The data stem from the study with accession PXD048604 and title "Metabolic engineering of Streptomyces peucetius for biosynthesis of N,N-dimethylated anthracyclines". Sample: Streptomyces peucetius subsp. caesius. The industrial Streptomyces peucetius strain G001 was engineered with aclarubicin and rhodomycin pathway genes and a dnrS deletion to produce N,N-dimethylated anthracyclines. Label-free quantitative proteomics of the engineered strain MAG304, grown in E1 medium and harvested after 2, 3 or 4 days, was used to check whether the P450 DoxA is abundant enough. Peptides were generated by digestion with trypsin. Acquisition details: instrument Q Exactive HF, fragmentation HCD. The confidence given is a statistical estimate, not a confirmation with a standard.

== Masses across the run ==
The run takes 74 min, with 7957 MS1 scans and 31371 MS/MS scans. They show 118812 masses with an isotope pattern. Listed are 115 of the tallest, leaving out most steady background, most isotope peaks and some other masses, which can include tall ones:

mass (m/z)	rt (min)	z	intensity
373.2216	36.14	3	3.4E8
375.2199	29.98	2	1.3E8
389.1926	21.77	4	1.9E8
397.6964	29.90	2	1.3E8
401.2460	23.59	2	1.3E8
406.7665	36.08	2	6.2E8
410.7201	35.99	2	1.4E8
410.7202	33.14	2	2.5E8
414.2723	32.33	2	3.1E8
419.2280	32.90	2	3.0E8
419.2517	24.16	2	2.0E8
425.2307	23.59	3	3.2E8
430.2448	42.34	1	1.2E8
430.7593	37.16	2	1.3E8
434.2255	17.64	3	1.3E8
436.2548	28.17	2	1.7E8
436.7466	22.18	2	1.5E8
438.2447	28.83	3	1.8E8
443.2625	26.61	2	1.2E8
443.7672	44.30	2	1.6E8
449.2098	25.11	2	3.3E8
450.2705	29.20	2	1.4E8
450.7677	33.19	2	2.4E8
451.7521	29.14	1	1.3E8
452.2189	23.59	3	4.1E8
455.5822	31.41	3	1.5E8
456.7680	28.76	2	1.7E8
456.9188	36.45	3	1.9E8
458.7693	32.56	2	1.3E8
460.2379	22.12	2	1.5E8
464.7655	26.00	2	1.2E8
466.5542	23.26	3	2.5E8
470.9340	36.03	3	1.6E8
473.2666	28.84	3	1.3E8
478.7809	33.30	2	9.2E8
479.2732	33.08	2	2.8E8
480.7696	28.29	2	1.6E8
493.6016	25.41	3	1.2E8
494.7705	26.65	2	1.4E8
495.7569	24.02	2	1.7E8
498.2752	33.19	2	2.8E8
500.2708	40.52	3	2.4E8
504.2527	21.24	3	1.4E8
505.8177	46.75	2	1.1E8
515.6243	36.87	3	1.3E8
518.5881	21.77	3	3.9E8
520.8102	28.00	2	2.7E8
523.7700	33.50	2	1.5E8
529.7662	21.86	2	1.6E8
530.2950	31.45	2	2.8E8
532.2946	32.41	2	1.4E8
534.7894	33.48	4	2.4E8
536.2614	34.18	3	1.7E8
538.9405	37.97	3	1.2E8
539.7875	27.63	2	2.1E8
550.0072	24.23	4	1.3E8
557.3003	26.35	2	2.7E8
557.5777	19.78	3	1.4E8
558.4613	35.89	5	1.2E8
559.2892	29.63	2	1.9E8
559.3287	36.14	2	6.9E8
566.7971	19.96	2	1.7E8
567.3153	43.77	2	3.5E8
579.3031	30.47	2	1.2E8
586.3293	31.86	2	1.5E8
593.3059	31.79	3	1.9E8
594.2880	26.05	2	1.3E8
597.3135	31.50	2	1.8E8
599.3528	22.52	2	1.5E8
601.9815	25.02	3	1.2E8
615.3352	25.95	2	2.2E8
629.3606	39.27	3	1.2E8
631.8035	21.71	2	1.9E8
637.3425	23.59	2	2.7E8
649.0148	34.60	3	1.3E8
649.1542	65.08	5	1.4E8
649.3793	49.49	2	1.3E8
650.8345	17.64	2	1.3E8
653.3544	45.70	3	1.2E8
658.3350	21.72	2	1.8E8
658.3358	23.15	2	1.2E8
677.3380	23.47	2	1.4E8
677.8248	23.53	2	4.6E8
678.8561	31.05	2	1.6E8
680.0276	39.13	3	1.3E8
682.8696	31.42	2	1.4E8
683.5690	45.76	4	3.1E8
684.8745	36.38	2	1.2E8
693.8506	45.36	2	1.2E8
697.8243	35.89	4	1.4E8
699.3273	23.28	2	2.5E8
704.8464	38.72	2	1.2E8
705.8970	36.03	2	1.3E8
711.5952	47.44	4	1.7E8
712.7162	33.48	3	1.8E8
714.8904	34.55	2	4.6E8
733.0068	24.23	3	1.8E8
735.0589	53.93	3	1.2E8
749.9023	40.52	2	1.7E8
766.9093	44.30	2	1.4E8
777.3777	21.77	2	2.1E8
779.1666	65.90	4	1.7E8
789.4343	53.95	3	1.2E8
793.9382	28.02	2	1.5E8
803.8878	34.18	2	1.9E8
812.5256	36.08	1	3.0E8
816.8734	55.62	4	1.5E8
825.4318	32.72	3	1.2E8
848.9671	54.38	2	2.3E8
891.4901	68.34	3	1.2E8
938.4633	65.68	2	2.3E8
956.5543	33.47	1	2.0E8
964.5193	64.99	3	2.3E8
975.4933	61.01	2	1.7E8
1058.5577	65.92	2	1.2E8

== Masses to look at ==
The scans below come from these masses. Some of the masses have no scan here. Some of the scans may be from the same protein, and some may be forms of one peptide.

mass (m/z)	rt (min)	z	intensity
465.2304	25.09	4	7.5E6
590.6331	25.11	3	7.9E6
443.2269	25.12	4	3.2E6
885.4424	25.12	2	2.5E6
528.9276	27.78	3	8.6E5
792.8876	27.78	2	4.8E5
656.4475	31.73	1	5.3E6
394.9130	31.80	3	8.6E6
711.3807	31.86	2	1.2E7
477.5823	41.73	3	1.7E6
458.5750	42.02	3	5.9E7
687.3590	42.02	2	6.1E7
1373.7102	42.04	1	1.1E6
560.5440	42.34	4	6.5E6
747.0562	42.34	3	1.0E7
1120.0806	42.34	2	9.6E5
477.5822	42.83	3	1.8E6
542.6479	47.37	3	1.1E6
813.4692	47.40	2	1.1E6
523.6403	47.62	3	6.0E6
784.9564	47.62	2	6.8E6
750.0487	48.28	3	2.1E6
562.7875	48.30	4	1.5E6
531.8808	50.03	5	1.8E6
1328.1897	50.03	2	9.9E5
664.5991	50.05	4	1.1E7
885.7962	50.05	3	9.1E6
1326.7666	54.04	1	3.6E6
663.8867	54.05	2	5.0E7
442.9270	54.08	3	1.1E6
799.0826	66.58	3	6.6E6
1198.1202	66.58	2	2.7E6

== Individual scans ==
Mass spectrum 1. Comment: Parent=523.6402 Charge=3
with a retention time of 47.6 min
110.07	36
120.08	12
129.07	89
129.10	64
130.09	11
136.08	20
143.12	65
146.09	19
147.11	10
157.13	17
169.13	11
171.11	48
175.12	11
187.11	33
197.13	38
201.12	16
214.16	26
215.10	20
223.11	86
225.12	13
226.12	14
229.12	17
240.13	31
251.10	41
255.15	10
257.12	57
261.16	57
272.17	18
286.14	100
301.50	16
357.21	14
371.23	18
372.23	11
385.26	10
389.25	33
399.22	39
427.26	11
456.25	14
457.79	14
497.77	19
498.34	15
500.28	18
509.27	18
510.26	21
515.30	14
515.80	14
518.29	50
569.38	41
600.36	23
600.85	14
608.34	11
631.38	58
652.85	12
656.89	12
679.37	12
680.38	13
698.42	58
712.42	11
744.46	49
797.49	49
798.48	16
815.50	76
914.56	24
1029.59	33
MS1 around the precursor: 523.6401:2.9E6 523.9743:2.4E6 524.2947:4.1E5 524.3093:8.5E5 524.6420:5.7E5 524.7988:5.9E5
Fragment annotation: 147.11 y1 +K; 261.16 y2 +N; 389.25 y3 +K; 518.29 y4 +E; 631.38 y5 +I; 744.46 y6 +L; 815.50 y7 +A; 914.56 y8 +V; 457.79 y8++; 1029.59 y9 +D; 515.30 y9++; 600.36 y11++ +GL; 656.89 y12++ +L; 129.07 b2 +GA; 257.12 b3 +Q; 129.10 y1-H2O; 130.09 y1-NH3; 500.28 y4-H2O; 797.49 y7-H2O; 798.48 y7-NH3; 712.42 y13-NH3++; 286.14 internal GLD; 399.22 internal LGLD; 427.26 internal ALIE; 515.80 y9++ M+1
Interpretation: GAQLGLDVALIEKNK, 99%
Protein: Dihydrolipoyl dehydrogenase (lpdA, A0ABY6I409)

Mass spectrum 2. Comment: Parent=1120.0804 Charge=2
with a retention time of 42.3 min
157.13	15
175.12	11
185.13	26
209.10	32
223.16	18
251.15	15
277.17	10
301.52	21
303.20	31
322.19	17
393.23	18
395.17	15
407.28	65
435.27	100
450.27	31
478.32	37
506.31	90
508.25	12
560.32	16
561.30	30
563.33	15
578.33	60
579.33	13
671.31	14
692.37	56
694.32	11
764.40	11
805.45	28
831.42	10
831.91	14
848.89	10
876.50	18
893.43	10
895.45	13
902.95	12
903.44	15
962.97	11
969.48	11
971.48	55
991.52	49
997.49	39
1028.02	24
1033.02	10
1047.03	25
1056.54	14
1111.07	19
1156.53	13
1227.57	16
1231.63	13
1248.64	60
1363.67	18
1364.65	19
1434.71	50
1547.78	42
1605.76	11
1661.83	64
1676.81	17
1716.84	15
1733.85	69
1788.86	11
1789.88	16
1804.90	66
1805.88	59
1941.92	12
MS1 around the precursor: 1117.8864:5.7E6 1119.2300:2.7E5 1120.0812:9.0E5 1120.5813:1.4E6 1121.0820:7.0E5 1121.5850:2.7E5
Fragment annotation: 303.20 y3 +GVK; 450.27 y4 +F; 578.33 y5 +Q; 764.40 y7 +AD; 893.43 y8 +E; 1248.64 y11 +QAR; 1363.67 y12 +D; 1434.71 y13 +A; 1547.78 y14 +I; 1676.81 y15 +E; 1733.85 y16 +G; 1804.90 y17 +A; 902.95 y17++; 1941.92 y18 +H; 971.48 y18++; 1028.02 y19++ +L; 185.13 b2 +AL; 435.27 b4 +LH; 506.31 b5 +A; 563.33 b6 +G; 692.37 b7 +E; 805.45 b8 +I; 876.50 b9 +A; 991.52 b10 +D; 1661.83 b16; 831.42 b16++; 1789.88 b17 +Q; 895.45 b17++; 997.49 b19++ +FG; 1047.03 b20++ +V; 561.30 y5-NH3; 1231.63 y11-NH3; 1716.84 y16-NH3; 962.97 y18-NH3++; 157.13 a2; 407.28 a4; 478.32 a5; 1111.07 precursor-H2O++; 209.10 internal HA; 223.16 internal LH-CO; 251.15 internal LH; 322.19 internal LHA; 395.17 internal HAGE; 831.91 b16++ M+1; 903.44 y17++ M+1
Interpretation: ALLHAGEIADQAREADQFGVK, 99%
Protein: Dihydrolipoyl dehydrogenase (lpdA, A0ABY6I409)

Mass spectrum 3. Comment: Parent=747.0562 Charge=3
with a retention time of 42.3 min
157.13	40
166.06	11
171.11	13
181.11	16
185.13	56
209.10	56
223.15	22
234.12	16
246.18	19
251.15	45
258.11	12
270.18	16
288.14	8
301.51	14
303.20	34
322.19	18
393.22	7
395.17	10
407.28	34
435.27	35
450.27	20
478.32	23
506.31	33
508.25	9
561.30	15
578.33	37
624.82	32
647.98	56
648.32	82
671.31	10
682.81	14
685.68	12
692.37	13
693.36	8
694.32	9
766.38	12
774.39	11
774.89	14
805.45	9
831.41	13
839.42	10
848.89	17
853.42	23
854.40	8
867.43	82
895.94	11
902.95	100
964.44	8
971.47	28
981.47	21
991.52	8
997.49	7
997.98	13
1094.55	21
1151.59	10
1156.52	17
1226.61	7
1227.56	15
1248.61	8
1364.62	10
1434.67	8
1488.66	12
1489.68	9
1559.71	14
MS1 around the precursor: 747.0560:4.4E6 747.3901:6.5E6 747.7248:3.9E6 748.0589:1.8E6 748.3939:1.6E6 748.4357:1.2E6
The same neutral mass as scan 2, at another charge and at about the same time. Recurring here: scan 2's b16++, b19++, y3, y4, y5, y11, y17++ and y18++.
Fragment annotation: 246.18 y2 +VK; 303.20 y3 +G; 450.27 y4 +F; 578.33 y5 +Q; 693.36 y6 +D; 1248.61 y11; 624.82 y11++; 1434.67 y13 +AD; 774.39 y14++ +I; 867.43 y16++ +GE; 902.95 y17++ +A; 971.47 y18++ +H; 647.98 y18+++; 685.68 y19+++ +L; 185.13 b2 +AL; 435.27 b4 +LH; 506.31 b5 +A; 692.37 b7 +GE; 805.45 b8 +I; 991.52 b10 +AD; 831.41 b16++; 997.49 b19++ +QFG; 561.30 y5-NH3; 157.13 a2; 407.28 a4; 478.32 a5; 181.11 internal HA-CO; 209.10 internal HA; 223.15 internal LH-CO; 251.15 internal LH; 258.11 internal AGE; 322.19 internal LHA; 395.17 internal HAGE; 648.32 y18+++ M+1; 774.89 y14++ M+1
Interpretation: ALLHAGEIADQAREADQFGVK, 99%
Protein: Dihydrolipoyl dehydrogenase (lpdA, A0ABY6I409)

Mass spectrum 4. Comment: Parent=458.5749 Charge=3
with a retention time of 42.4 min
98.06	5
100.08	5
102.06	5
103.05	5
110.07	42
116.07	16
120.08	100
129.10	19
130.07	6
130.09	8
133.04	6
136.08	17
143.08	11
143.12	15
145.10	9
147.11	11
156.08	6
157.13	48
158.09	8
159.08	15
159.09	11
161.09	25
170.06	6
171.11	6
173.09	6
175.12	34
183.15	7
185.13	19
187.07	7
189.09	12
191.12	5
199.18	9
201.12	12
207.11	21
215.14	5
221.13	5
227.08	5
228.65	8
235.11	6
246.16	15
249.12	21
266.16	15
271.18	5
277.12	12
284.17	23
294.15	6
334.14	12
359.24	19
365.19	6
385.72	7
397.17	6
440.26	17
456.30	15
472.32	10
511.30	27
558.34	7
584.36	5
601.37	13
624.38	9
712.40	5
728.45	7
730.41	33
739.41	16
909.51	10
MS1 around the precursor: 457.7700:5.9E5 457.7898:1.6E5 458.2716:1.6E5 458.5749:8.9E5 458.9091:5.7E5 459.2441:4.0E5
Fragment annotation: 147.11 y1 +K; 284.17 y2 +H; 440.26 y4 +GV; 511.30 y5 +A; 624.38 y6 +I; 739.41 y7 +D; 909.51 y9 +GI; 189.09 b2 +TS; 129.10 y1-H2O; 130.09 y1-NH3; 266.16 y2-H2O; 161.09 a2; 294.15 internal GVH; 334.14 internal FEG; 365.19 internal AGVH; 102.06 imm E; 110.07 imm H; 120.08 imm F
Interpretation: TSFEGIDIAGVHK, 99%
Protein: Dihydrolipoyl dehydrogenase (lpdA, A0ABY6I409)

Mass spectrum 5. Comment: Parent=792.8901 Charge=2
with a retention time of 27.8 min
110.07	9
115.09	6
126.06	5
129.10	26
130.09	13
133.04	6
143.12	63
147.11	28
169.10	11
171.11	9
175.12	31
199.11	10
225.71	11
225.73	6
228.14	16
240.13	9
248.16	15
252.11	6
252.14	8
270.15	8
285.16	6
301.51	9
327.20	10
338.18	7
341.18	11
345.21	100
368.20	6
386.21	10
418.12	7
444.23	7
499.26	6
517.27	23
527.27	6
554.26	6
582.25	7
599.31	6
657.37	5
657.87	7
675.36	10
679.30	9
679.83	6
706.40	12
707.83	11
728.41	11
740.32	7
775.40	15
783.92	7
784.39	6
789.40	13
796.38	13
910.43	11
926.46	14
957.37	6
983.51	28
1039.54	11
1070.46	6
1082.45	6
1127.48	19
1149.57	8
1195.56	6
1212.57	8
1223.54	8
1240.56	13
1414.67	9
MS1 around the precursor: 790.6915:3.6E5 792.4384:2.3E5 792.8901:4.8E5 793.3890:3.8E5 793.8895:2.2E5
Fragment annotation: 147.11 y1 +K; 248.16 y2 +T; 345.21 y3 +P; 675.36 y6 +GC(+57.02)I; 789.40 y7 +N; 926.46 y8 +H; 1039.54 y9 +L; 1414.67 y13; 707.83 y13++; 171.11 b1 +(+57.02)-L; 228.14 b2 +G; 285.16 b3 +G; 386.21 b4 +T; 796.38 b7 +C(+57.02)LH; 910.43 b8 +N; 1127.48 b10 +GC(+57.02); 1240.56 b11 +I; 129.10 y1-H2O; 130.09 y1-NH3; 327.20 y3-H2O; 368.20 b4-H2O; 1223.54 b11-NH3; 143.12 a1; 1212.57 a11; 199.11 internal PT; 110.07 imm H; 133.04 imm C(cam)
Interpretation: (+57.02)-LGGTC(+57.02)LHNGC(+57.02)IPTK, 85%
Protein: Dihydrolipoyl dehydrogenase (lpdA, A0ABY6I409)

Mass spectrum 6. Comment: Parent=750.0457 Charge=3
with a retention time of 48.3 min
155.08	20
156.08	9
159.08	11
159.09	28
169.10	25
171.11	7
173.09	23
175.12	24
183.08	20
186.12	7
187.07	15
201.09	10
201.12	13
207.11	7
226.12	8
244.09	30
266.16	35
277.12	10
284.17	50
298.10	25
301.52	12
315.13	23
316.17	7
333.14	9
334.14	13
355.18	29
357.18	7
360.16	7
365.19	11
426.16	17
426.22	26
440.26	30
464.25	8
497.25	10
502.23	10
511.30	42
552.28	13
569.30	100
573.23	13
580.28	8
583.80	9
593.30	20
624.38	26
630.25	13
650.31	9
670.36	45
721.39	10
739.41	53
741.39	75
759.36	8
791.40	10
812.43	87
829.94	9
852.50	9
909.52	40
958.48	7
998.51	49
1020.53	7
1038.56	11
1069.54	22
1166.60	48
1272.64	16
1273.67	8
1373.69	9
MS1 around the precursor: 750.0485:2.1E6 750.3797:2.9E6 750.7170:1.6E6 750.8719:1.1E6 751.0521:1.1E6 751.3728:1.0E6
Against scan 4, this peptide measures about 874.41 Da heavier. Recurring here: that scan's y2, y4, y5, y6, y7 and y9.
Fragment annotation: 284.17 y2 +HK; 440.26 y4 +GV; 511.30 y5 +A; 624.38 y6 +I; 739.41 y7 +D; 852.50 y8 +I; 909.52 y9 +G; 1038.56 y10 +E; 1272.64 y12 +SF; 1373.69 y13 +T; 201.09 b2 +EA; 266.16 y2-H2O; 721.39 y7-H2O; 183.08 b2-H2O; 298.10 b3-H2O; 426.16 b4-H2O; 573.23 b5-H2O; 630.25 b6-H2O; 173.09 a2; 315.13 internal ADQ; 334.14 internal FEG; 357.18 internal DIAG; 365.19 internal AGVH; 464.25 internal KTSF
Interpretation: EADQFGVKTSFEGIDIAGVHK, 99%
Protein: Dihydrolipoyl dehydrogenase (lpdA, A0ABY6I409)

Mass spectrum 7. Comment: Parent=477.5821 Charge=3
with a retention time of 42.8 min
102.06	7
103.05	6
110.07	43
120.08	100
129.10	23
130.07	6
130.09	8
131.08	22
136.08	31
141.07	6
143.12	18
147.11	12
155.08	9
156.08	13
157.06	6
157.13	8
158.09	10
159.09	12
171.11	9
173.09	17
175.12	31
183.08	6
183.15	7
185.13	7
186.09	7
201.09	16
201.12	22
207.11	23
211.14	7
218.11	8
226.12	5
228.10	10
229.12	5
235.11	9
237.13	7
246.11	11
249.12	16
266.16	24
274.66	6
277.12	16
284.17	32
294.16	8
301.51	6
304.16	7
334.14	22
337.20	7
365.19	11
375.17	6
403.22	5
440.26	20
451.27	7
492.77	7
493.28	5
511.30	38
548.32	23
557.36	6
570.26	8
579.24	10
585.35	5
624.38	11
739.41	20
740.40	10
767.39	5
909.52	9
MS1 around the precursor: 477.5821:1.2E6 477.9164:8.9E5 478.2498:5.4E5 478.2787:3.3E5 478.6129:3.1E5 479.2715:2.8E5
Compared with scan 4, this peptide measures about 57.02 Da heavier. Recurring here: that scan's y1, y2, y4, y5, y6, y7 and y9. Shifted by that mass: that scan's b2 to 246.11.
Fragment annotation: 147.11 y1 +K; 284.17 y2 +H; 440.26 y4 +GV; 511.30 y5 +A; 624.38 y6 +I; 739.41 y7 +D; 909.52 y9 +GI; 246.11 b2 +(+57.02)-TS; 579.24 b5 +FEG; 129.10 y1-H2O; 130.09 y1-NH3; 266.16 y2-H2O; 228.10 b2-H2O; 375.17 b3-H2O; 131.08 a1; 218.11 a2; 294.16 internal GVH; 334.14 internal FEG; 365.19 internal AGVH; 102.06 imm E; 110.07 imm H; 120.08 imm F
Interpretation: (+57.02)-TSFEGIDIAGVHK, 70%
Protein: Dihydrolipoyl dehydrogenase (lpdA, A0ABY6I409), if the peptide is right

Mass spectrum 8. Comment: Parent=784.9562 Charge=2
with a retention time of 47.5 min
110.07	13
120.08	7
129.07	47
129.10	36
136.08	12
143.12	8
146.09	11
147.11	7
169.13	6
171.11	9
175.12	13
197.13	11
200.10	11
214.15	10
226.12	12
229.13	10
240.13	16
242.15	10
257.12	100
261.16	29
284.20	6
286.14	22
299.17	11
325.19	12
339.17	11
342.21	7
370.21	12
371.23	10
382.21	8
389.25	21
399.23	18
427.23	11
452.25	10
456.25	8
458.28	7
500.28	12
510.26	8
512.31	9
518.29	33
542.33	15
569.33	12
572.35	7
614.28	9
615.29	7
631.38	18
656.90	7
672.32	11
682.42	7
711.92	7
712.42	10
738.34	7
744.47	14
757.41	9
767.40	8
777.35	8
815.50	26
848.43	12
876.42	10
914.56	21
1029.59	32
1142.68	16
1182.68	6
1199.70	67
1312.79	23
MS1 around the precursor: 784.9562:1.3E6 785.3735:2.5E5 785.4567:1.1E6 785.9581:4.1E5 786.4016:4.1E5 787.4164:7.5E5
Same neutral mass as scan 1, in a different charge state and at about the same time. The peaks in common include that scan's y3, y4, y5, y6, y7, y8, y9 and y12++.
Fragment annotation: 147.11 y1 +K; 261.16 y2 +N; 389.25 y3 +K; 518.29 y4 +E; 631.38 y5 +I; 744.47 y6 +L; 815.50 y7 +A; 914.56 y8 +V; 1029.59 y9 +D; 1142.68 y10 +L; 1199.70 y11 +G; 1312.79 y12 +L; 656.90 y12++; 129.07 b2 +GA; 257.12 b3 +Q; 370.21 b4 +L; 427.23 b5 +G; 129.10 y1-H2O; 500.28 y4-H2O; 1182.68 y11-NH3; 711.92 y13-H2O++; 712.42 y13-NH3++; 229.13 a3; 342.21 a4; 143.12 internal LG-CO; 171.11 internal LG; 200.10 internal AQ; 214.15 internal QL-CO; 242.15 internal QL; 284.20 internal LGL; 286.14 internal GLD; 299.17 internal QLG; 399.23 internal LGLD
Interpretation: GAQLGLDVALIEKNK, 99%
Protein: Dihydrolipoyl dehydrogenase (lpdA, A0ABY6I409)

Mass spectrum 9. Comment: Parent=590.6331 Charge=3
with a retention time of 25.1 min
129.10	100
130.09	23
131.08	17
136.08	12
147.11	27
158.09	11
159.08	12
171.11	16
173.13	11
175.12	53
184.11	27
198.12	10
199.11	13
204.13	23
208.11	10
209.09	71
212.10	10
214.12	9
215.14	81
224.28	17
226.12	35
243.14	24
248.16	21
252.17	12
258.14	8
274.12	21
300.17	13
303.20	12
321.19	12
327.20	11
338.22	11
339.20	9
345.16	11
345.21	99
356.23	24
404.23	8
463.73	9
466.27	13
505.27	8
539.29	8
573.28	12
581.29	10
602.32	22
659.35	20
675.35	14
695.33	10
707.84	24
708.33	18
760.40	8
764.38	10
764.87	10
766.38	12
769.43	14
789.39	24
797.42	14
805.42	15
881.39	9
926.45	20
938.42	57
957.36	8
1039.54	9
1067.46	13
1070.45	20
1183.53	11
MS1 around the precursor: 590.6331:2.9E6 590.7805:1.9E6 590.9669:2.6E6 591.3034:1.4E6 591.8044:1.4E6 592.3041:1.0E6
Compared with scan 5, the neutral mass is about 185.11 Da heavier. The peaks in common include that scan's y1, y2, y3, y6, y7, y8, y9 and y13++. Shifted by that mass: that scan's b1 to 356.23 (b3 here).
Fragment annotation: 147.11 y1 +K; 248.16 y2 +T; 345.21 y3 +P; 675.35 y6 +GC(+57.02)I; 789.39 y7 +N; 926.45 y8 +H; 463.73 y8++; 1039.54 y9 +L; 707.84 y13++; 764.38 y14++ +L; 356.23 b3 +NKL; 129.10 y1-H2O; 130.09 y1-NH3; 327.20 y3-H2O; 226.12 b2-NH3; 338.22 b3-H2O; 339.20 b3-NH3; 198.12 b4-H2O++; 764.87 y14++ M+1
Interpretation: NKLGGTC(+57.02)LHNGC(+57.02)IPTK, 99%
Protein: Dihydrolipoyl dehydrogenase (lpdA, A0ABY6I409)

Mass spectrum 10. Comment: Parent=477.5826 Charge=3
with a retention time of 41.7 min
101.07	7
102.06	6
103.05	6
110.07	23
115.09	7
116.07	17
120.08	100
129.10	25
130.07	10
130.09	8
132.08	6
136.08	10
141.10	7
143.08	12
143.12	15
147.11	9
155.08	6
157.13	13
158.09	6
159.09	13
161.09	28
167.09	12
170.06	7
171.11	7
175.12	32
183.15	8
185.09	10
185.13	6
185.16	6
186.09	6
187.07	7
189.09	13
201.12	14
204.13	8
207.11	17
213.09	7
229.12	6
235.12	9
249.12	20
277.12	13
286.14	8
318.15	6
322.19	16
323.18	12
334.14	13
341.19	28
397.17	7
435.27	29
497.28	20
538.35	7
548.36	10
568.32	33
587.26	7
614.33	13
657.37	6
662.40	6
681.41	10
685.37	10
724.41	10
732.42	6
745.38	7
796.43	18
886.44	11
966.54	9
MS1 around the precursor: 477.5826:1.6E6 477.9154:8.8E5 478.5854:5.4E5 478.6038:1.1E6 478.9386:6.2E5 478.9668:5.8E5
Compared with scan 4, the neutral mass is about 57.02 Da heavier. The peaks in common include that scan's b2 and y1. Shifted by that mass: that scan's y2 to 341.19, y4 to 497.28, y5 to 568.32, y6 to 681.41, y7 to 796.43.
Fragment annotation: 147.11 y1 +K; 341.19 y2 +H(+57.02); 497.28 y4 +GV; 568.32 y5 +A; 681.41 y6 +I; 796.43 y7 +D; 966.54 y9 +GI; 189.09 b2 +TS; 129.10 y1-H2O; 130.09 y1-NH3; 323.18 y2-H2O; 318.15 b3-H2O; 161.09 a2; 286.14 internal GID; 334.14 internal FEG; 102.06 imm E; 110.07 imm H; 120.08 imm F
Interpretation: TSFEGIDIAGVH(+57.02)K, 75%
Protein: Dihydrolipoyl dehydrogenase (lpdA, A0ABY6I409), if the peptide is right

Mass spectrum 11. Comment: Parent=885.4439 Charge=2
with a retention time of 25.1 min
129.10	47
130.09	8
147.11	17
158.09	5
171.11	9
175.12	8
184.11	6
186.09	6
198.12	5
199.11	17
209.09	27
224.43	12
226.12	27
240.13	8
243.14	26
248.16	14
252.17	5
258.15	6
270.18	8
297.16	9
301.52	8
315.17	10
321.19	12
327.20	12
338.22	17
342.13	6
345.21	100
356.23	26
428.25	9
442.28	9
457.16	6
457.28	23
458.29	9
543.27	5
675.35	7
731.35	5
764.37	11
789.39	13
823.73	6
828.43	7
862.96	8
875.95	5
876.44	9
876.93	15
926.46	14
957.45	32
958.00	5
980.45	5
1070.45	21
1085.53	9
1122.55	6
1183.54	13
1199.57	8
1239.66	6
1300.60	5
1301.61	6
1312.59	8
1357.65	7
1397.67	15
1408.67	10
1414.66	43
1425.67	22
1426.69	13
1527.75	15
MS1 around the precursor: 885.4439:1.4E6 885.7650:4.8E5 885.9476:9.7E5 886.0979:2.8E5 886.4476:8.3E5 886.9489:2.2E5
The same neutral mass as scan 9, at another charge and at about the same time. The peaks in common include scan 9's b3, y1, y2, y3, y6, y7, y8 and y14++.
Fragment annotation: 147.11 y1 +K; 248.16 y2 +T; 345.21 y3 +P; 458.29 y4 +I; 675.35 y6 +GC(+57.02); 789.39 y7 +N; 926.46 y8 +H; 1199.57 y10 +C(+57.02)L; 1300.60 y11 +T; 1357.65 y12 +G; 1414.66 y13 +G; 1527.75 y14 +L; 764.37 y14++; 828.43 y15++ +K; 243.14 b2 +NK; 356.23 b3 +L; 731.35 b7; 1312.59 b12; 1425.67 b13 +I; 129.10 y1-H2O; 130.09 y1-NH3; 327.20 y3-H2O; 226.12 b2-NH3; 338.22 b3-H2O; 1408.67 b13-NH3; 1397.67 a13; 876.44 precursor-H2O++; 876.93 precursor-NH3++; 171.11 internal LG; 199.11 internal PT; 1301.61 y11 M+1
Interpretation: NKLGGTC(+57.02)LHNGC(+57.02)IPTK, 99%
Protein: Dihydrolipoyl dehydrogenase (lpdA, A0ABY6I409)

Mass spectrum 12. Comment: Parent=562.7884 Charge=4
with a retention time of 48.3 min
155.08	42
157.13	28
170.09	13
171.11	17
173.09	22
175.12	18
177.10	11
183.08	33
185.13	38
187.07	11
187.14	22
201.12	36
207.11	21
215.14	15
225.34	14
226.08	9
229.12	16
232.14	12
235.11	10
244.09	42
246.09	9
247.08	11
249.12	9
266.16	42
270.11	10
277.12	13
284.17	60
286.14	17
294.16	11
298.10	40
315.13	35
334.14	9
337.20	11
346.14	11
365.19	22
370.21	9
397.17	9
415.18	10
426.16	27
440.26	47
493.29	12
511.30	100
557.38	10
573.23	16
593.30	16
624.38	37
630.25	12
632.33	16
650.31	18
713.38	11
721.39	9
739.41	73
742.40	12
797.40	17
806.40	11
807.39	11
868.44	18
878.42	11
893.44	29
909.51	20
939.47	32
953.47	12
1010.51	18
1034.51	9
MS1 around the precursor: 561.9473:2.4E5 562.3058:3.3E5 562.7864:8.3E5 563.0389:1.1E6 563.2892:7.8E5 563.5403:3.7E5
The same neutral mass as scan 6, at another charge and at about the same time. Shared peaks include scan 6's y2, y4, y5, y6, y7 and y9.
Fragment annotation: 284.17 y2 +HK; 440.26 y4 +GV; 511.30 y5 +A; 624.38 y6 +I; 739.41 y7 +D; 370.21 y7++; 909.51 y9 +GI; 266.16 y2-H2O; 742.40 y14-H2O++; 183.08 b2-H2O; 298.10 b3-H2O; 426.16 b4-H2O; 573.23 b5-H2O; 630.25 b6-H2O; 173.09 a2; 286.14 internal GID; 294.16 internal GVH; 315.13 internal ADQ; 334.14 internal FEG; 415.18 internal EGID
Interpretation: EADQFGVKTSFEGIDIAGVHK, 90%
Protein: Dihydrolipoyl dehydrogenase (lpdA, A0ABY6I409)

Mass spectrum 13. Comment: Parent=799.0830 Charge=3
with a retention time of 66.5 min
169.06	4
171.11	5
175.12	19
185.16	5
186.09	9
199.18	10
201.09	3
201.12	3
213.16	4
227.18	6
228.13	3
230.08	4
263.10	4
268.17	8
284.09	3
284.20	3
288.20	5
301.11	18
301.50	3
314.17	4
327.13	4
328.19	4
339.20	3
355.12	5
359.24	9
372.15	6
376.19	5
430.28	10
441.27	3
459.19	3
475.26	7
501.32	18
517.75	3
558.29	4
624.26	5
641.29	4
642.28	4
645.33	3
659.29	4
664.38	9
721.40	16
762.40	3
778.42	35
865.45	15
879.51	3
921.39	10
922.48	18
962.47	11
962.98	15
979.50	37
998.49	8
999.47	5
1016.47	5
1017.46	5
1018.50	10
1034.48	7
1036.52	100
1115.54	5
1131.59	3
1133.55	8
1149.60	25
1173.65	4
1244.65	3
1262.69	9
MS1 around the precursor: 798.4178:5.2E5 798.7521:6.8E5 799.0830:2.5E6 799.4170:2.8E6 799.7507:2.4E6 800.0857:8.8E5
Fragment annotation: 175.12 y1 +R; 288.20 y2 +L; 359.24 y3 +A; 430.28 y4 +A; 501.32 y5 +A; 664.38 y6 +Y; 721.40 y7 +G; 778.42 y8 +G; 865.45 y9 +S; 922.48 y10 +G; 979.50 y11 +G; 1036.52 y12 +G; 1149.60 y13 +L; 1262.69 y14 +I; 186.09 b2 +AN; 301.11 b3 +D; 372.15 b4 +A; 459.19 b5 +S; 659.29 b7 +TV; 921.39 b9 +FD; 1034.48 b10 +L; 1133.55 b11 +V; 962.47 y11-NH3; 1018.50 y12-H2O; 1131.59 y13-H2O; 169.06 b2-NH3; 284.09 b3-NH3; 355.12 b4-NH3; 641.29 b7-H2O; 642.28 b7-NH3; 1016.47 b10-H2O; 1115.54 b11-H2O; 171.11 internal LG; 185.16 internal LV-CO; 199.18 internal IL-CO; 201.12 internal TV; 213.16 internal LV; 227.18 internal IL; 228.13 internal LGG; 230.08 internal ND; 263.10 internal FD; 284.20 internal ILG; 328.19 internal DLV; 376.19 internal FDL; 441.27 internal DLVI; 475.26 internal VFDL; 1017.46 b10-H2O M+1
Interpretation: ANDASTVFDLVILGGGSGGYAAALR, 99%
Protein: Dihydrolipoyl dehydrogenase (lpdA, A0ABY6I409)

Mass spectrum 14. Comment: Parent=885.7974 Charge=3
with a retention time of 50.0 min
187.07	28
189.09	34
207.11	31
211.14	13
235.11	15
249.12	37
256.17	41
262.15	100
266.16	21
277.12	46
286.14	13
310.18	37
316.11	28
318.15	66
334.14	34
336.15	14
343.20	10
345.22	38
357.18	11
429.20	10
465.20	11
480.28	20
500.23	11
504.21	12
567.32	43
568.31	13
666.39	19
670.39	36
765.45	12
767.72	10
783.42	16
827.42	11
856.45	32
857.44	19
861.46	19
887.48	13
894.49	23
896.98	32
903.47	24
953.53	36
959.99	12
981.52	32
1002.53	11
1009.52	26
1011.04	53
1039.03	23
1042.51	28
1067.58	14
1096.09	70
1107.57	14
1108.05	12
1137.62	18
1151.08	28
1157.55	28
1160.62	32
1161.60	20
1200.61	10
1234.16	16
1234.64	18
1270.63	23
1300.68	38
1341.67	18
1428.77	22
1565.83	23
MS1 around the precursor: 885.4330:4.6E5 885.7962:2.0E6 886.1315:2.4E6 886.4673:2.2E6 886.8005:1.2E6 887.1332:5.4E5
Relative to scan 4, this peptide measures about 1281.67 Da heavier. The peaks in common include that scan's b2. Moved by the same mass: that scan's y1 to 1428.77 (y12 here), y2 to 1565.83 (y13 here).
Fragment annotation: 310.18 y2 +YK; 480.28 y4 +GL; 567.32 y5 +S; 666.39 y6 +V; 765.45 y7 +V; 894.49 y8 +E; 1009.52 y9 +D; 1137.62 y10 +K; 1300.68 y11 +Y; 1428.77 y12 +K; 1565.83 y13 +H; 783.42 y13++; 861.46 y15++ +GV; 896.98 y16++ +A; 953.53 y17++ +I; 1011.04 y18++ +D; 1067.58 y19++ +I; 1096.09 y20++ +G; 1160.62 y21++ +E; 1234.16 y22++ +F; 189.09 b2 +TS; 336.15 b3 +F; 465.20 b4 +E; 1002.53 y18-NH3++; 318.15 b3-H2O; 504.21 b5-H2O; 1108.05 b21-H2O++; 187.07 internal EG; 207.11 internal SF-CO; 235.11 internal SF; 249.12 internal FE-CO; 266.16 internal HK; 277.12 internal FE; 286.14 internal GID; 334.14 internal FEG; 343.20 internal VVSG; 357.18 internal DIAG
Interpretation: TSFEGIDIAGVHKYKDEVVSGLYK, 99%
Protein: Dihydrolipoyl dehydrogenase (lpdA, A0ABY6I409)

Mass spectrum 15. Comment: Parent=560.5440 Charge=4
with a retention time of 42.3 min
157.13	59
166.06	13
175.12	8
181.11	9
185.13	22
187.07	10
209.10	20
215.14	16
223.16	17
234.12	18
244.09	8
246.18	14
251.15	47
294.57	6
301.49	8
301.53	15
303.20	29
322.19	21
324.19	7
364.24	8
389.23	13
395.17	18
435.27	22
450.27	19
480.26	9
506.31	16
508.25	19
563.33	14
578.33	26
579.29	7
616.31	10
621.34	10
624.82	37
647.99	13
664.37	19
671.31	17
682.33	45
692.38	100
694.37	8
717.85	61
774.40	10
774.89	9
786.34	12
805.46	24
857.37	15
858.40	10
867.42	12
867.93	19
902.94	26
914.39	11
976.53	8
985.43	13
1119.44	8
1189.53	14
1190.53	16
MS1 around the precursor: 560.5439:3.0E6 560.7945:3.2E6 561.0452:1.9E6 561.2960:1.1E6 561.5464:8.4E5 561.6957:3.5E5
The same neutral mass as scan 3, in a different charge state and at about the same time. Shared peaks include that scan's y3, y4, y5, y11++, y14++, y16++, y17++ and y18+++.
Fragment annotation: 246.18 y2 +VK; 303.20 y3 +G; 450.27 y4 +F; 578.33 y5 +Q; 624.82 y11++; 682.33 y12++ +D; 717.85 y13++ +A; 774.40 y14++ +I; 867.42 y16++ +GE; 902.94 y17++ +A; 647.99 y18+++ +H; 185.13 b2 +AL; 435.27 b4 +LH; 506.31 b5 +A; 563.33 b6 +G; 692.38 b7 +E; 805.46 b8 +I; 616.31 y11-NH3++; 157.13 a2; 664.37 a7; 181.11 internal HA-CO; 187.07 internal GE; 209.10 internal HA; 223.16 internal LH-CO; 244.09 internal DQ; 251.15 internal LH; 322.19 internal LHA; 364.24 internal LLH; 395.17 internal HAGE
Interpretation: ALLHAGEIADQAREADQFGVK, 99%
Protein: Dihydrolipoyl dehydrogenase (lpdA, A0ABY6I409)

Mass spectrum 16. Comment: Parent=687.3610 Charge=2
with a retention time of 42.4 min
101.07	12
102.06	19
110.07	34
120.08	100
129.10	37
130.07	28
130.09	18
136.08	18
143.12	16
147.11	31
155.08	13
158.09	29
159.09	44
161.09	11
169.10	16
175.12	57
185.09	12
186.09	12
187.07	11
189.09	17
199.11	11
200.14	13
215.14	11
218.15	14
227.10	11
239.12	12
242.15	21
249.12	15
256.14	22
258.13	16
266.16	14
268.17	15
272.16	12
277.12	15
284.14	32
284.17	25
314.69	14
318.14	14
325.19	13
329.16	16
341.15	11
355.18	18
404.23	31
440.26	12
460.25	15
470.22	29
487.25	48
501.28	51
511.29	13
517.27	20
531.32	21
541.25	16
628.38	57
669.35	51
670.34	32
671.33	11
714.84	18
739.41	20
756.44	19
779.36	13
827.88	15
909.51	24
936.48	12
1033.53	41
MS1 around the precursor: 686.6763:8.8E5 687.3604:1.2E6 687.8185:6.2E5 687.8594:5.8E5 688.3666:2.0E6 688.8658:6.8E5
The same neutral mass as scan 4, in a different charge state and at about the same time. Shared peaks include scan 4's b2, y1, y2, y4, y7 and y9.
Fragment annotation: 147.11 y1 +K; 284.17 y2 +H; 440.26 y4 +GV; 739.41 y7 +DIA; 909.51 y9 +GI; 189.09 b2 +TS; 129.10 y1-H2O; 130.09 y1-NH3; 266.16 y2-H2O; 318.14 b3-H2O; 161.09 a2; 242.15 internal IAG; 102.06 imm E; 110.07 imm H; 120.08 imm F
Interpretation: TSFEGIDIAGVHK, 99%
Protein: Dihydrolipoyl dehydrogenase (lpdA, A0ABY6I409)

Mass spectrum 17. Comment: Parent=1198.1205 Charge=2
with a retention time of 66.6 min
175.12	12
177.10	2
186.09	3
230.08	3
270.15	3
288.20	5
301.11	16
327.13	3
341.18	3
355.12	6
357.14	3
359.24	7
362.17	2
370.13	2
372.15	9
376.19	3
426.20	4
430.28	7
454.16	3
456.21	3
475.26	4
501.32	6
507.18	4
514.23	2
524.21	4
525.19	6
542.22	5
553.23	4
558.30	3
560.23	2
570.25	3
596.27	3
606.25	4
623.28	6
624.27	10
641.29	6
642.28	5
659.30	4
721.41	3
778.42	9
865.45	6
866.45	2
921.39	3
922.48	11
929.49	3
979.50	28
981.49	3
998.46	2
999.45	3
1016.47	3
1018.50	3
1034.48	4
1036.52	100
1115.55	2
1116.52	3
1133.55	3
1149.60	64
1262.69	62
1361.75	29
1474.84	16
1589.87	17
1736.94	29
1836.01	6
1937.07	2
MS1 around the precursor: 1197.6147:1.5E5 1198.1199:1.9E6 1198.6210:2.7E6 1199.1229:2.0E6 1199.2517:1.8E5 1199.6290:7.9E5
Same neutral mass as scan 13, at another charge and at about the same time. Recurring here: scan 13's y7, y8, y9, y10, y11, y12, y13 and y14.
Fragment annotation: 175.12 y1 +R; 288.20 y2 +L; 359.24 y3 +A; 430.28 y4 +A; 501.32 y5 +A; 721.41 y7 +GY; 778.42 y8 +G; 865.45 y9 +S; 922.48 y10 +G; 979.50 y11 +G; 1036.52 y12 +G; 1149.60 y13 +L; 1262.69 y14 +I; 1361.75 y15 +V; 1474.84 y16 +L; 1589.87 y17 +D; 1736.94 y18 +F; 1836.01 y19 +V; 186.09 b2 +AN; 301.11 b3 +D; 372.15 b4 +A; 560.23 b6 +ST; 659.30 b7 +V; 1034.48 b10 +FDL; 1133.55 b11 +V; 1018.50 y12-H2O; 355.12 b4-NH3; 542.22 b6-H2O; 641.29 b7-H2O; 642.28 b7-NH3; 1016.47 b10-H2O; 1115.55 b11-H2O; 1116.52 b11-NH3; 230.08 internal ND; 362.17 internal VFD; 376.19 internal FDL; 475.26 internal VFDL
Interpretation: ANDASTVFDLVILGGGSGGYAAALR, 99%
Protein: Dihydrolipoyl dehydrogenase (lpdA, A0ABY6I409)

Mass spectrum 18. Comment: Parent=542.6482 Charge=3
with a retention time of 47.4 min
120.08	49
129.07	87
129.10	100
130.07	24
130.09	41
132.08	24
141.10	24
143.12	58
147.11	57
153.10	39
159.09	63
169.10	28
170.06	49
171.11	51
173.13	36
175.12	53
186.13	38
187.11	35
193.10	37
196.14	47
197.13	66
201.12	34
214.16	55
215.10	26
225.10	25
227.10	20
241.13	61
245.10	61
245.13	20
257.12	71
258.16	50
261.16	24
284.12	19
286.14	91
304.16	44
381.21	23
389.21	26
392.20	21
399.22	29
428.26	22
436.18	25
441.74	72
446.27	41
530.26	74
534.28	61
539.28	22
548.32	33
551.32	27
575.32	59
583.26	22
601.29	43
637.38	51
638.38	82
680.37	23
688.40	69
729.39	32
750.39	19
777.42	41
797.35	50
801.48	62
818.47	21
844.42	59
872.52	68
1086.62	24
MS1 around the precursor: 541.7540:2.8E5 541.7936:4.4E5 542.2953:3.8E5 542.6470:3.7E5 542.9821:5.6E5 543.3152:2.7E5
Compared with scan 1, the neutral mass is about 57.02 Da heavier. The peaks in common include scan 1's b2, b3, y1 and y2. Moved by the same mass: scan 1's y3 to 446.27, y4 to 575.32, y5 to 688.40, y6 to 801.48, y7 to 872.52.
Fragment annotation: 147.11 y1 +K; 261.16 y2 +N; 446.27 y3 +K(+57.02); 575.32 y4 +E; 688.40 y5 +I; 801.48 y6 +L; 872.52 y7 +A; 1086.62 y9 +DV; 129.07 b2 +GA; 257.12 b3 +Q; 129.10 y1-H2O; 130.09 y1-NH3; 286.14 internal GLD; 399.22 internal LGLD
Interpretation: GAQLGLDVALIEK(+57.02)NK, 75%
Protein: Dihydrolipoyl dehydrogenase (lpdA, A0ABY6I409), if the peptide is right

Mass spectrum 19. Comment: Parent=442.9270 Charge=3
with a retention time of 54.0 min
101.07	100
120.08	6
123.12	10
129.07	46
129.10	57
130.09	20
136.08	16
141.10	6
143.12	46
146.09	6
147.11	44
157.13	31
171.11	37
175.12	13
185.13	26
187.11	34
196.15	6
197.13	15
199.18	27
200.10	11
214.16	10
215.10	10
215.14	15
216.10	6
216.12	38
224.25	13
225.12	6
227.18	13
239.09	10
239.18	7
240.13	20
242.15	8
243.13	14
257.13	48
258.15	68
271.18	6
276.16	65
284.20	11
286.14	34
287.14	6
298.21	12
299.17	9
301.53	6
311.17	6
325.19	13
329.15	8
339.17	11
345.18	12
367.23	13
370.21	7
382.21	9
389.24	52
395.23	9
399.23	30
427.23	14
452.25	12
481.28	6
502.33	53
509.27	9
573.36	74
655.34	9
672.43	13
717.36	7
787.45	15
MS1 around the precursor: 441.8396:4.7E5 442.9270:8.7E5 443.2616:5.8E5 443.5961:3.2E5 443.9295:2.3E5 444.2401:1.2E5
Relative to scan 8, this peptide measures about 242.14 Da lighter. Shared peaks include scan 8's b2, b3, b4, b5 and y1. Shifted by that mass: scan 8's y4 to 276.16 (y2 here), y5 to 389.24 (y3 here), y6 to 502.33 (y4 here), y7 to 573.36 (y5 here), y8 to 672.43 (y6 here).
Fragment annotation: 147.11 y1 +K; 276.16 y2 +E; 389.24 y3 +I; 502.33 y4 +L; 573.36 y5 +A; 672.43 y6 +V; 787.45 y7 +D; 129.07 b2 +GA; 257.13 b3 +Q; 370.21 b4 +L; 427.23 b5 +G; 655.34 b7 +LD; 129.10 y1-H2O; 130.09 y1-NH3; 258.15 y2-H2O; 101.07 a2; 143.12 internal LG-CO; 157.13 internal AL-CO; 171.11 internal LG; 185.13 internal AL; 187.11 internal DV-CO; 199.18 internal LI-CO; 200.10 internal AQ; 214.16 internal QL-CO; 215.10 internal DV; 215.14 internal IE-CO; 225.12 internal IE-H2O; 227.18 internal LI; 242.15 internal QL; 243.13 internal IE; 284.20 internal LGL; 286.14 internal GLD; 298.21 internal ALI; 299.17 internal QLG; 399.23 internal LGLD
Interpretation: GAQLGLDVALIEK, 99%
Protein: Dihydrolipoyl dehydrogenase (lpdA, A0ABY6I409)

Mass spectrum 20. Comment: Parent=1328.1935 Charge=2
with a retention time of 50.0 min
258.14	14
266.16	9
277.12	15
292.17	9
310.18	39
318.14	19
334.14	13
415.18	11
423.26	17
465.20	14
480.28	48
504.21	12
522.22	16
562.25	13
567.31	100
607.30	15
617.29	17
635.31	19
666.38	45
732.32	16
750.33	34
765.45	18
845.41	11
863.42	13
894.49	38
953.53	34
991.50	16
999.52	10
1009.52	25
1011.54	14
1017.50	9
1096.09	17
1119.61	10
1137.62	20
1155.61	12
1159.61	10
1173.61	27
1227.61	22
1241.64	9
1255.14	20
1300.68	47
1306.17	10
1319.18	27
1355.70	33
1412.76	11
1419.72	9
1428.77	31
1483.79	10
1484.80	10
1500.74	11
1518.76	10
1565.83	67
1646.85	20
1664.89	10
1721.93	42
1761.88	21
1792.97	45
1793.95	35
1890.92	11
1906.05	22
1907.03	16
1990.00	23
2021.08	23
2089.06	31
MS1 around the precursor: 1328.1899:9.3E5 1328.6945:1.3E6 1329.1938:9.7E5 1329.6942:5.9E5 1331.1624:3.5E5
Same neutral mass as scan 14, in a different charge state and at about the same time. The peaks in common include scan 14's y8, y9, y10, y11, y12, y13, y17++ and y20++.
Fragment annotation: 310.18 y2 +YK; 423.26 y3 +L; 480.28 y4 +G; 567.31 y5 +S; 666.38 y6 +V; 765.45 y7 +V; 894.49 y8 +E; 1009.52 y9 +D; 1137.62 y10 +K; 1300.68 y11 +Y; 1428.77 y12 +K; 1565.83 y13 +H; 1664.89 y14 +V; 1721.93 y15 +G; 1792.97 y16 +A; 1906.05 y17 +I; 953.53 y17++; 2021.08 y18 +D; 1096.09 y20++ +GI; 465.20 b4; 522.22 b5 +G; 635.31 b6 +I; 750.33 b7 +D; 863.42 b8 +I; 1227.61 b12; 1355.70 b13 +K; 1518.76 b14 +Y; 1646.85 b15 +K; 1761.88 b16 +D; 1890.92 b17 +E; 1990.00 b18 +V; 2089.06 b19 +V; 1173.61 b22++ +SGL; 1255.14 b23++ +Y; 292.17 y2-H2O; 1119.61 y10-H2O; 318.14 b3-H2O; 504.21 b5-H2O; 617.29 b6-H2O; 732.32 b7-H2O; 845.41 b8-H2O; 1500.74 b14-H2O; 607.30 a6; 1319.18 precursor-H2O++; 258.14 internal SGL; 266.16 internal HK; 277.12 internal FE; 334.14 internal FEG; 415.18 internal EGID
Interpretation: TSFEGIDIAGVHKYKDEVVSGLYK, 99%
Protein: Dihydrolipoyl dehydrogenase (lpdA, A0ABY6I409)

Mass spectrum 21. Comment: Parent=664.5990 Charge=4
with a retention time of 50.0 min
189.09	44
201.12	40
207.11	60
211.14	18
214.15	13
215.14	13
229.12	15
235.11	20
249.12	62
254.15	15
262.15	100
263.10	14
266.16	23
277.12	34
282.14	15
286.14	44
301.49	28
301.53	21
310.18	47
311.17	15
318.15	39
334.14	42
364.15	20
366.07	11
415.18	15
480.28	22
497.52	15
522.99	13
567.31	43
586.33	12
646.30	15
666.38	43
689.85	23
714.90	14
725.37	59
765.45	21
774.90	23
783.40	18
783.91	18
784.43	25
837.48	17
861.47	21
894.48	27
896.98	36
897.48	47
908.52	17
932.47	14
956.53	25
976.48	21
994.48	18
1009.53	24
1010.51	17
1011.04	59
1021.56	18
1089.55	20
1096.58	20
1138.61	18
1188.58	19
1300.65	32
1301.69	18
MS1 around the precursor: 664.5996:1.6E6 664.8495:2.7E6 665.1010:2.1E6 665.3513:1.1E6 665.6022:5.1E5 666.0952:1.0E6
Same neutral mass as scan 14, in a different charge state and at about the same time. Shared peaks include scan 14's y5, y6, y7, y8, y9, y15++, y16++ and y18++.
Fragment annotation: 310.18 y2 +YK; 480.28 y4 +GL; 567.31 y5 +S; 666.38 y6 +V; 765.45 y7 +V; 894.48 y8 +E; 1009.53 y9 +D; 714.90 y12++ +KYK; 861.47 y15++ +GVH; 896.98 y16++ +A; 1011.04 y18++ +DI; 189.09 b2 +TS; 774.90 y13-NH3++; 318.15 b3-H2O; 286.14 internal GID; 334.14 internal FEG; 415.18 internal EGID; 897.48 y16++ M+1
Interpretation: TSFEGIDIAGVHKYKDEVVSGLYK, 99%
Protein: Dihydrolipoyl dehydrogenase (lpdA, A0ABY6I409)

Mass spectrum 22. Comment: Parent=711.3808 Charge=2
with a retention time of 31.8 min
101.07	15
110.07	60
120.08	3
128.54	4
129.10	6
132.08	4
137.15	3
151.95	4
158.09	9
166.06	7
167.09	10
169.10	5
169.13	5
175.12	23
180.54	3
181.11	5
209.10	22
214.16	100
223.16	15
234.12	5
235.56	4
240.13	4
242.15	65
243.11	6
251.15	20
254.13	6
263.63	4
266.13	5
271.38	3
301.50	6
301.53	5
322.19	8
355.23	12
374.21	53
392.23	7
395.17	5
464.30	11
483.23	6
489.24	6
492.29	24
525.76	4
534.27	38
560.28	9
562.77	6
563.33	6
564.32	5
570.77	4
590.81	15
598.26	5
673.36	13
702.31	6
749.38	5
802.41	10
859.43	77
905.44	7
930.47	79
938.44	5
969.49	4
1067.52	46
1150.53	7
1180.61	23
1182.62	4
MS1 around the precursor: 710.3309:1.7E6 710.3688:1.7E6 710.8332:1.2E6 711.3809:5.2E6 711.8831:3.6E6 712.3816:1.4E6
Fragment annotation: 175.12 y1 +R; 374.21 y3 +QA; 489.24 y4 +D; 560.28 y5 +A; 673.36 y6 +I; 802.41 y7 +E; 859.43 y8 +G; 930.47 y9 +A; 1067.52 y10 +H; 534.27 y10++; 1180.61 y11 +L; 590.81 y11++; 242.15 b2 +(+57.02)-AL; 355.23 b3 +L; 492.29 b4 +H; 563.33 b5 +A; 158.09 y1-NH3; 101.07 a1; 214.16 a2; 464.30 a4; 181.11 internal HA-CO; 209.10 internal HA; 223.16 internal LH-CO; 251.15 internal LH; 266.13 internal HAG; 322.19 internal LHA; 395.17 internal HAGE; 110.07 imm H
Interpretation: (+57.02)-ALLHAGEIADQAR, 70%
Protein: Dihydrolipoyl dehydrogenase (lpdA, A0ABY6I409), if the peptide is right

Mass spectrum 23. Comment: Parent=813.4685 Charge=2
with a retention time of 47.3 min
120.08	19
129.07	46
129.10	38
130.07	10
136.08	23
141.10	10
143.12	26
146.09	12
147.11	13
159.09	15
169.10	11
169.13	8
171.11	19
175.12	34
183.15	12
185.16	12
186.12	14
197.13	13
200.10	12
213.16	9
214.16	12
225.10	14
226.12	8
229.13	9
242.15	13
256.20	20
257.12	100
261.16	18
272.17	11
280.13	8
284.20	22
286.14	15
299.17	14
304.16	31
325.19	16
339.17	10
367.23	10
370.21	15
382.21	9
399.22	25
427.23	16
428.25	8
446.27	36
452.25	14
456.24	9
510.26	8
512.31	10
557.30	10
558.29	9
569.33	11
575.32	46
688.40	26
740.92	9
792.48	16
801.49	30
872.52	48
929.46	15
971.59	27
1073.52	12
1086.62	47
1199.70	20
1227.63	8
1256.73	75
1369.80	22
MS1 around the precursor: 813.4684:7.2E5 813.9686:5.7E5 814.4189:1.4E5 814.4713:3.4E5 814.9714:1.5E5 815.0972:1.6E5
Against scan 1, the neutral mass is about 57.02 Da heavier. Shared peaks include that scan's b2, b3, y1 and y2. Shifted by that mass: that scan's y3 to 446.27, y4 to 575.32, y5 to 688.40, y6 to 801.49, y7 to 872.52.
Fragment annotation: 147.11 y1 +K; 261.16 y2 +N; 446.27 y3 +K(+57.02); 575.32 y4 +E; 688.40 y5 +I; 801.49 y6 +L; 872.52 y7 +A; 971.59 y8 +V; 1086.62 y9 +D; 1199.70 y10 +L; 1256.73 y11 +G; 1369.80 y12 +L; 129.07 b2 +GA; 257.12 b3 +Q; 370.21 b4 +L; 427.23 b5 +G; 129.10 y1-H2O; 557.30 y4-H2O; 558.29 y4-NH3; 428.25 y7-NH3++; 740.92 y13-NH3++; 229.13 a3; 143.12 internal LG-CO; 171.11 internal LG; 200.10 internal AQ; 214.16 internal QL-CO; 242.15 internal QL; 284.20 internal LGL; 286.14 internal GLD; 299.17 internal QLG; 399.22 internal LGLD
Interpretation: GAQLGLDVALIEK(+57.02)NK, 90%
Protein: Dihydrolipoyl dehydrogenase (lpdA, A0ABY6I409)

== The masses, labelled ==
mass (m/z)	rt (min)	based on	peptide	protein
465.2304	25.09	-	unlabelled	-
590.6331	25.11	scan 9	NKLGGTC(+57.02)LHNGC(+57.02)IPTK	lpdA
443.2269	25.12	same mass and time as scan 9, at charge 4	NKLGGTC(+57.02)LHNGC(+57.02)IPTK	lpdA
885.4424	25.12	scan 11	NKLGGTC(+57.02)LHNGC(+57.02)IPTK	lpdA
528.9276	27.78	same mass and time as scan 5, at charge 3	(+57.02)-LGGTC(+57.02)LHNGC(+57.02)IPTK	lpdA
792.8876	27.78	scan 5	(+57.02)-LGGTC(+57.02)LHNGC(+57.02)IPTK	lpdA
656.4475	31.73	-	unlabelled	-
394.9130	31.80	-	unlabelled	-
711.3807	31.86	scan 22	(+57.02)-ALLHAGEIADQAR (uncertain)	lpdA, if the peptide is right
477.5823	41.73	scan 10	TSFEGIDIAGVH(+57.02)K (uncertain)	lpdA, if the peptide is right
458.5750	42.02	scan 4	TSFEGIDIAGVHK	lpdA
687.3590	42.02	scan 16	TSFEGIDIAGVHK	lpdA
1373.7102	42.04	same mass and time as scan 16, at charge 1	TSFEGIDIAGVHK	lpdA
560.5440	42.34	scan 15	ALLHAGEIADQAREADQFGVK	lpdA
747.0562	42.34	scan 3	ALLHAGEIADQAREADQFGVK	lpdA
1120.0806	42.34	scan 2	ALLHAGEIADQAREADQFGVK	lpdA
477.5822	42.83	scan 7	(+57.02)-TSFEGIDIAGVHK (uncertain)	lpdA, if the peptide is right
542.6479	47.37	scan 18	GAQLGLDVALIEK(+57.02)NK (uncertain)	lpdA, if the peptide is right
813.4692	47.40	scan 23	GAQLGLDVALIEK(+57.02)NK	lpdA
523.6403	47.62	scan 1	GAQLGLDVALIEKNK	lpdA
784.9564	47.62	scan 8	GAQLGLDVALIEKNK	lpdA
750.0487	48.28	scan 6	EADQFGVKTSFEGIDIAGVHK	lpdA
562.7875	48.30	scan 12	EADQFGVKTSFEGIDIAGVHK	lpdA
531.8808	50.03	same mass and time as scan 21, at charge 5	TSFEGIDIAGVHKYKDEVVSGLYK	lpdA
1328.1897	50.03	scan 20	TSFEGIDIAGVHKYKDEVVSGLYK	lpdA
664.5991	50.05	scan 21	TSFEGIDIAGVHKYKDEVVSGLYK	lpdA
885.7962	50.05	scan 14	TSFEGIDIAGVHKYKDEVVSGLYK	lpdA
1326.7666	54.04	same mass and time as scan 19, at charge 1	GAQLGLDVALIEK	lpdA
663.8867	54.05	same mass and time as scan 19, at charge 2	GAQLGLDVALIEK	lpdA
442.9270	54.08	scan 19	GAQLGLDVALIEK	lpdA
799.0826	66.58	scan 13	ANDASTVFDLVILGGGSGGYAAALR	lpdA
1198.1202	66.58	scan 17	ANDASTVFDLVILGGGSGGYAAALR	lpdA

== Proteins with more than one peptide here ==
- Scans 1, 2, 3, 4, 5, 6, 8, 9, 11, 12, 13, 14, 15, 16, 17, 19, 20, 21 and 23: 9 peptides of Dihydrolipoyl dehydrogenase (lpdA, A0ABY6I409). These scans cover residues 2-100 of its 462 residues. Scans 7, 10, 18 and 22 may belong here too.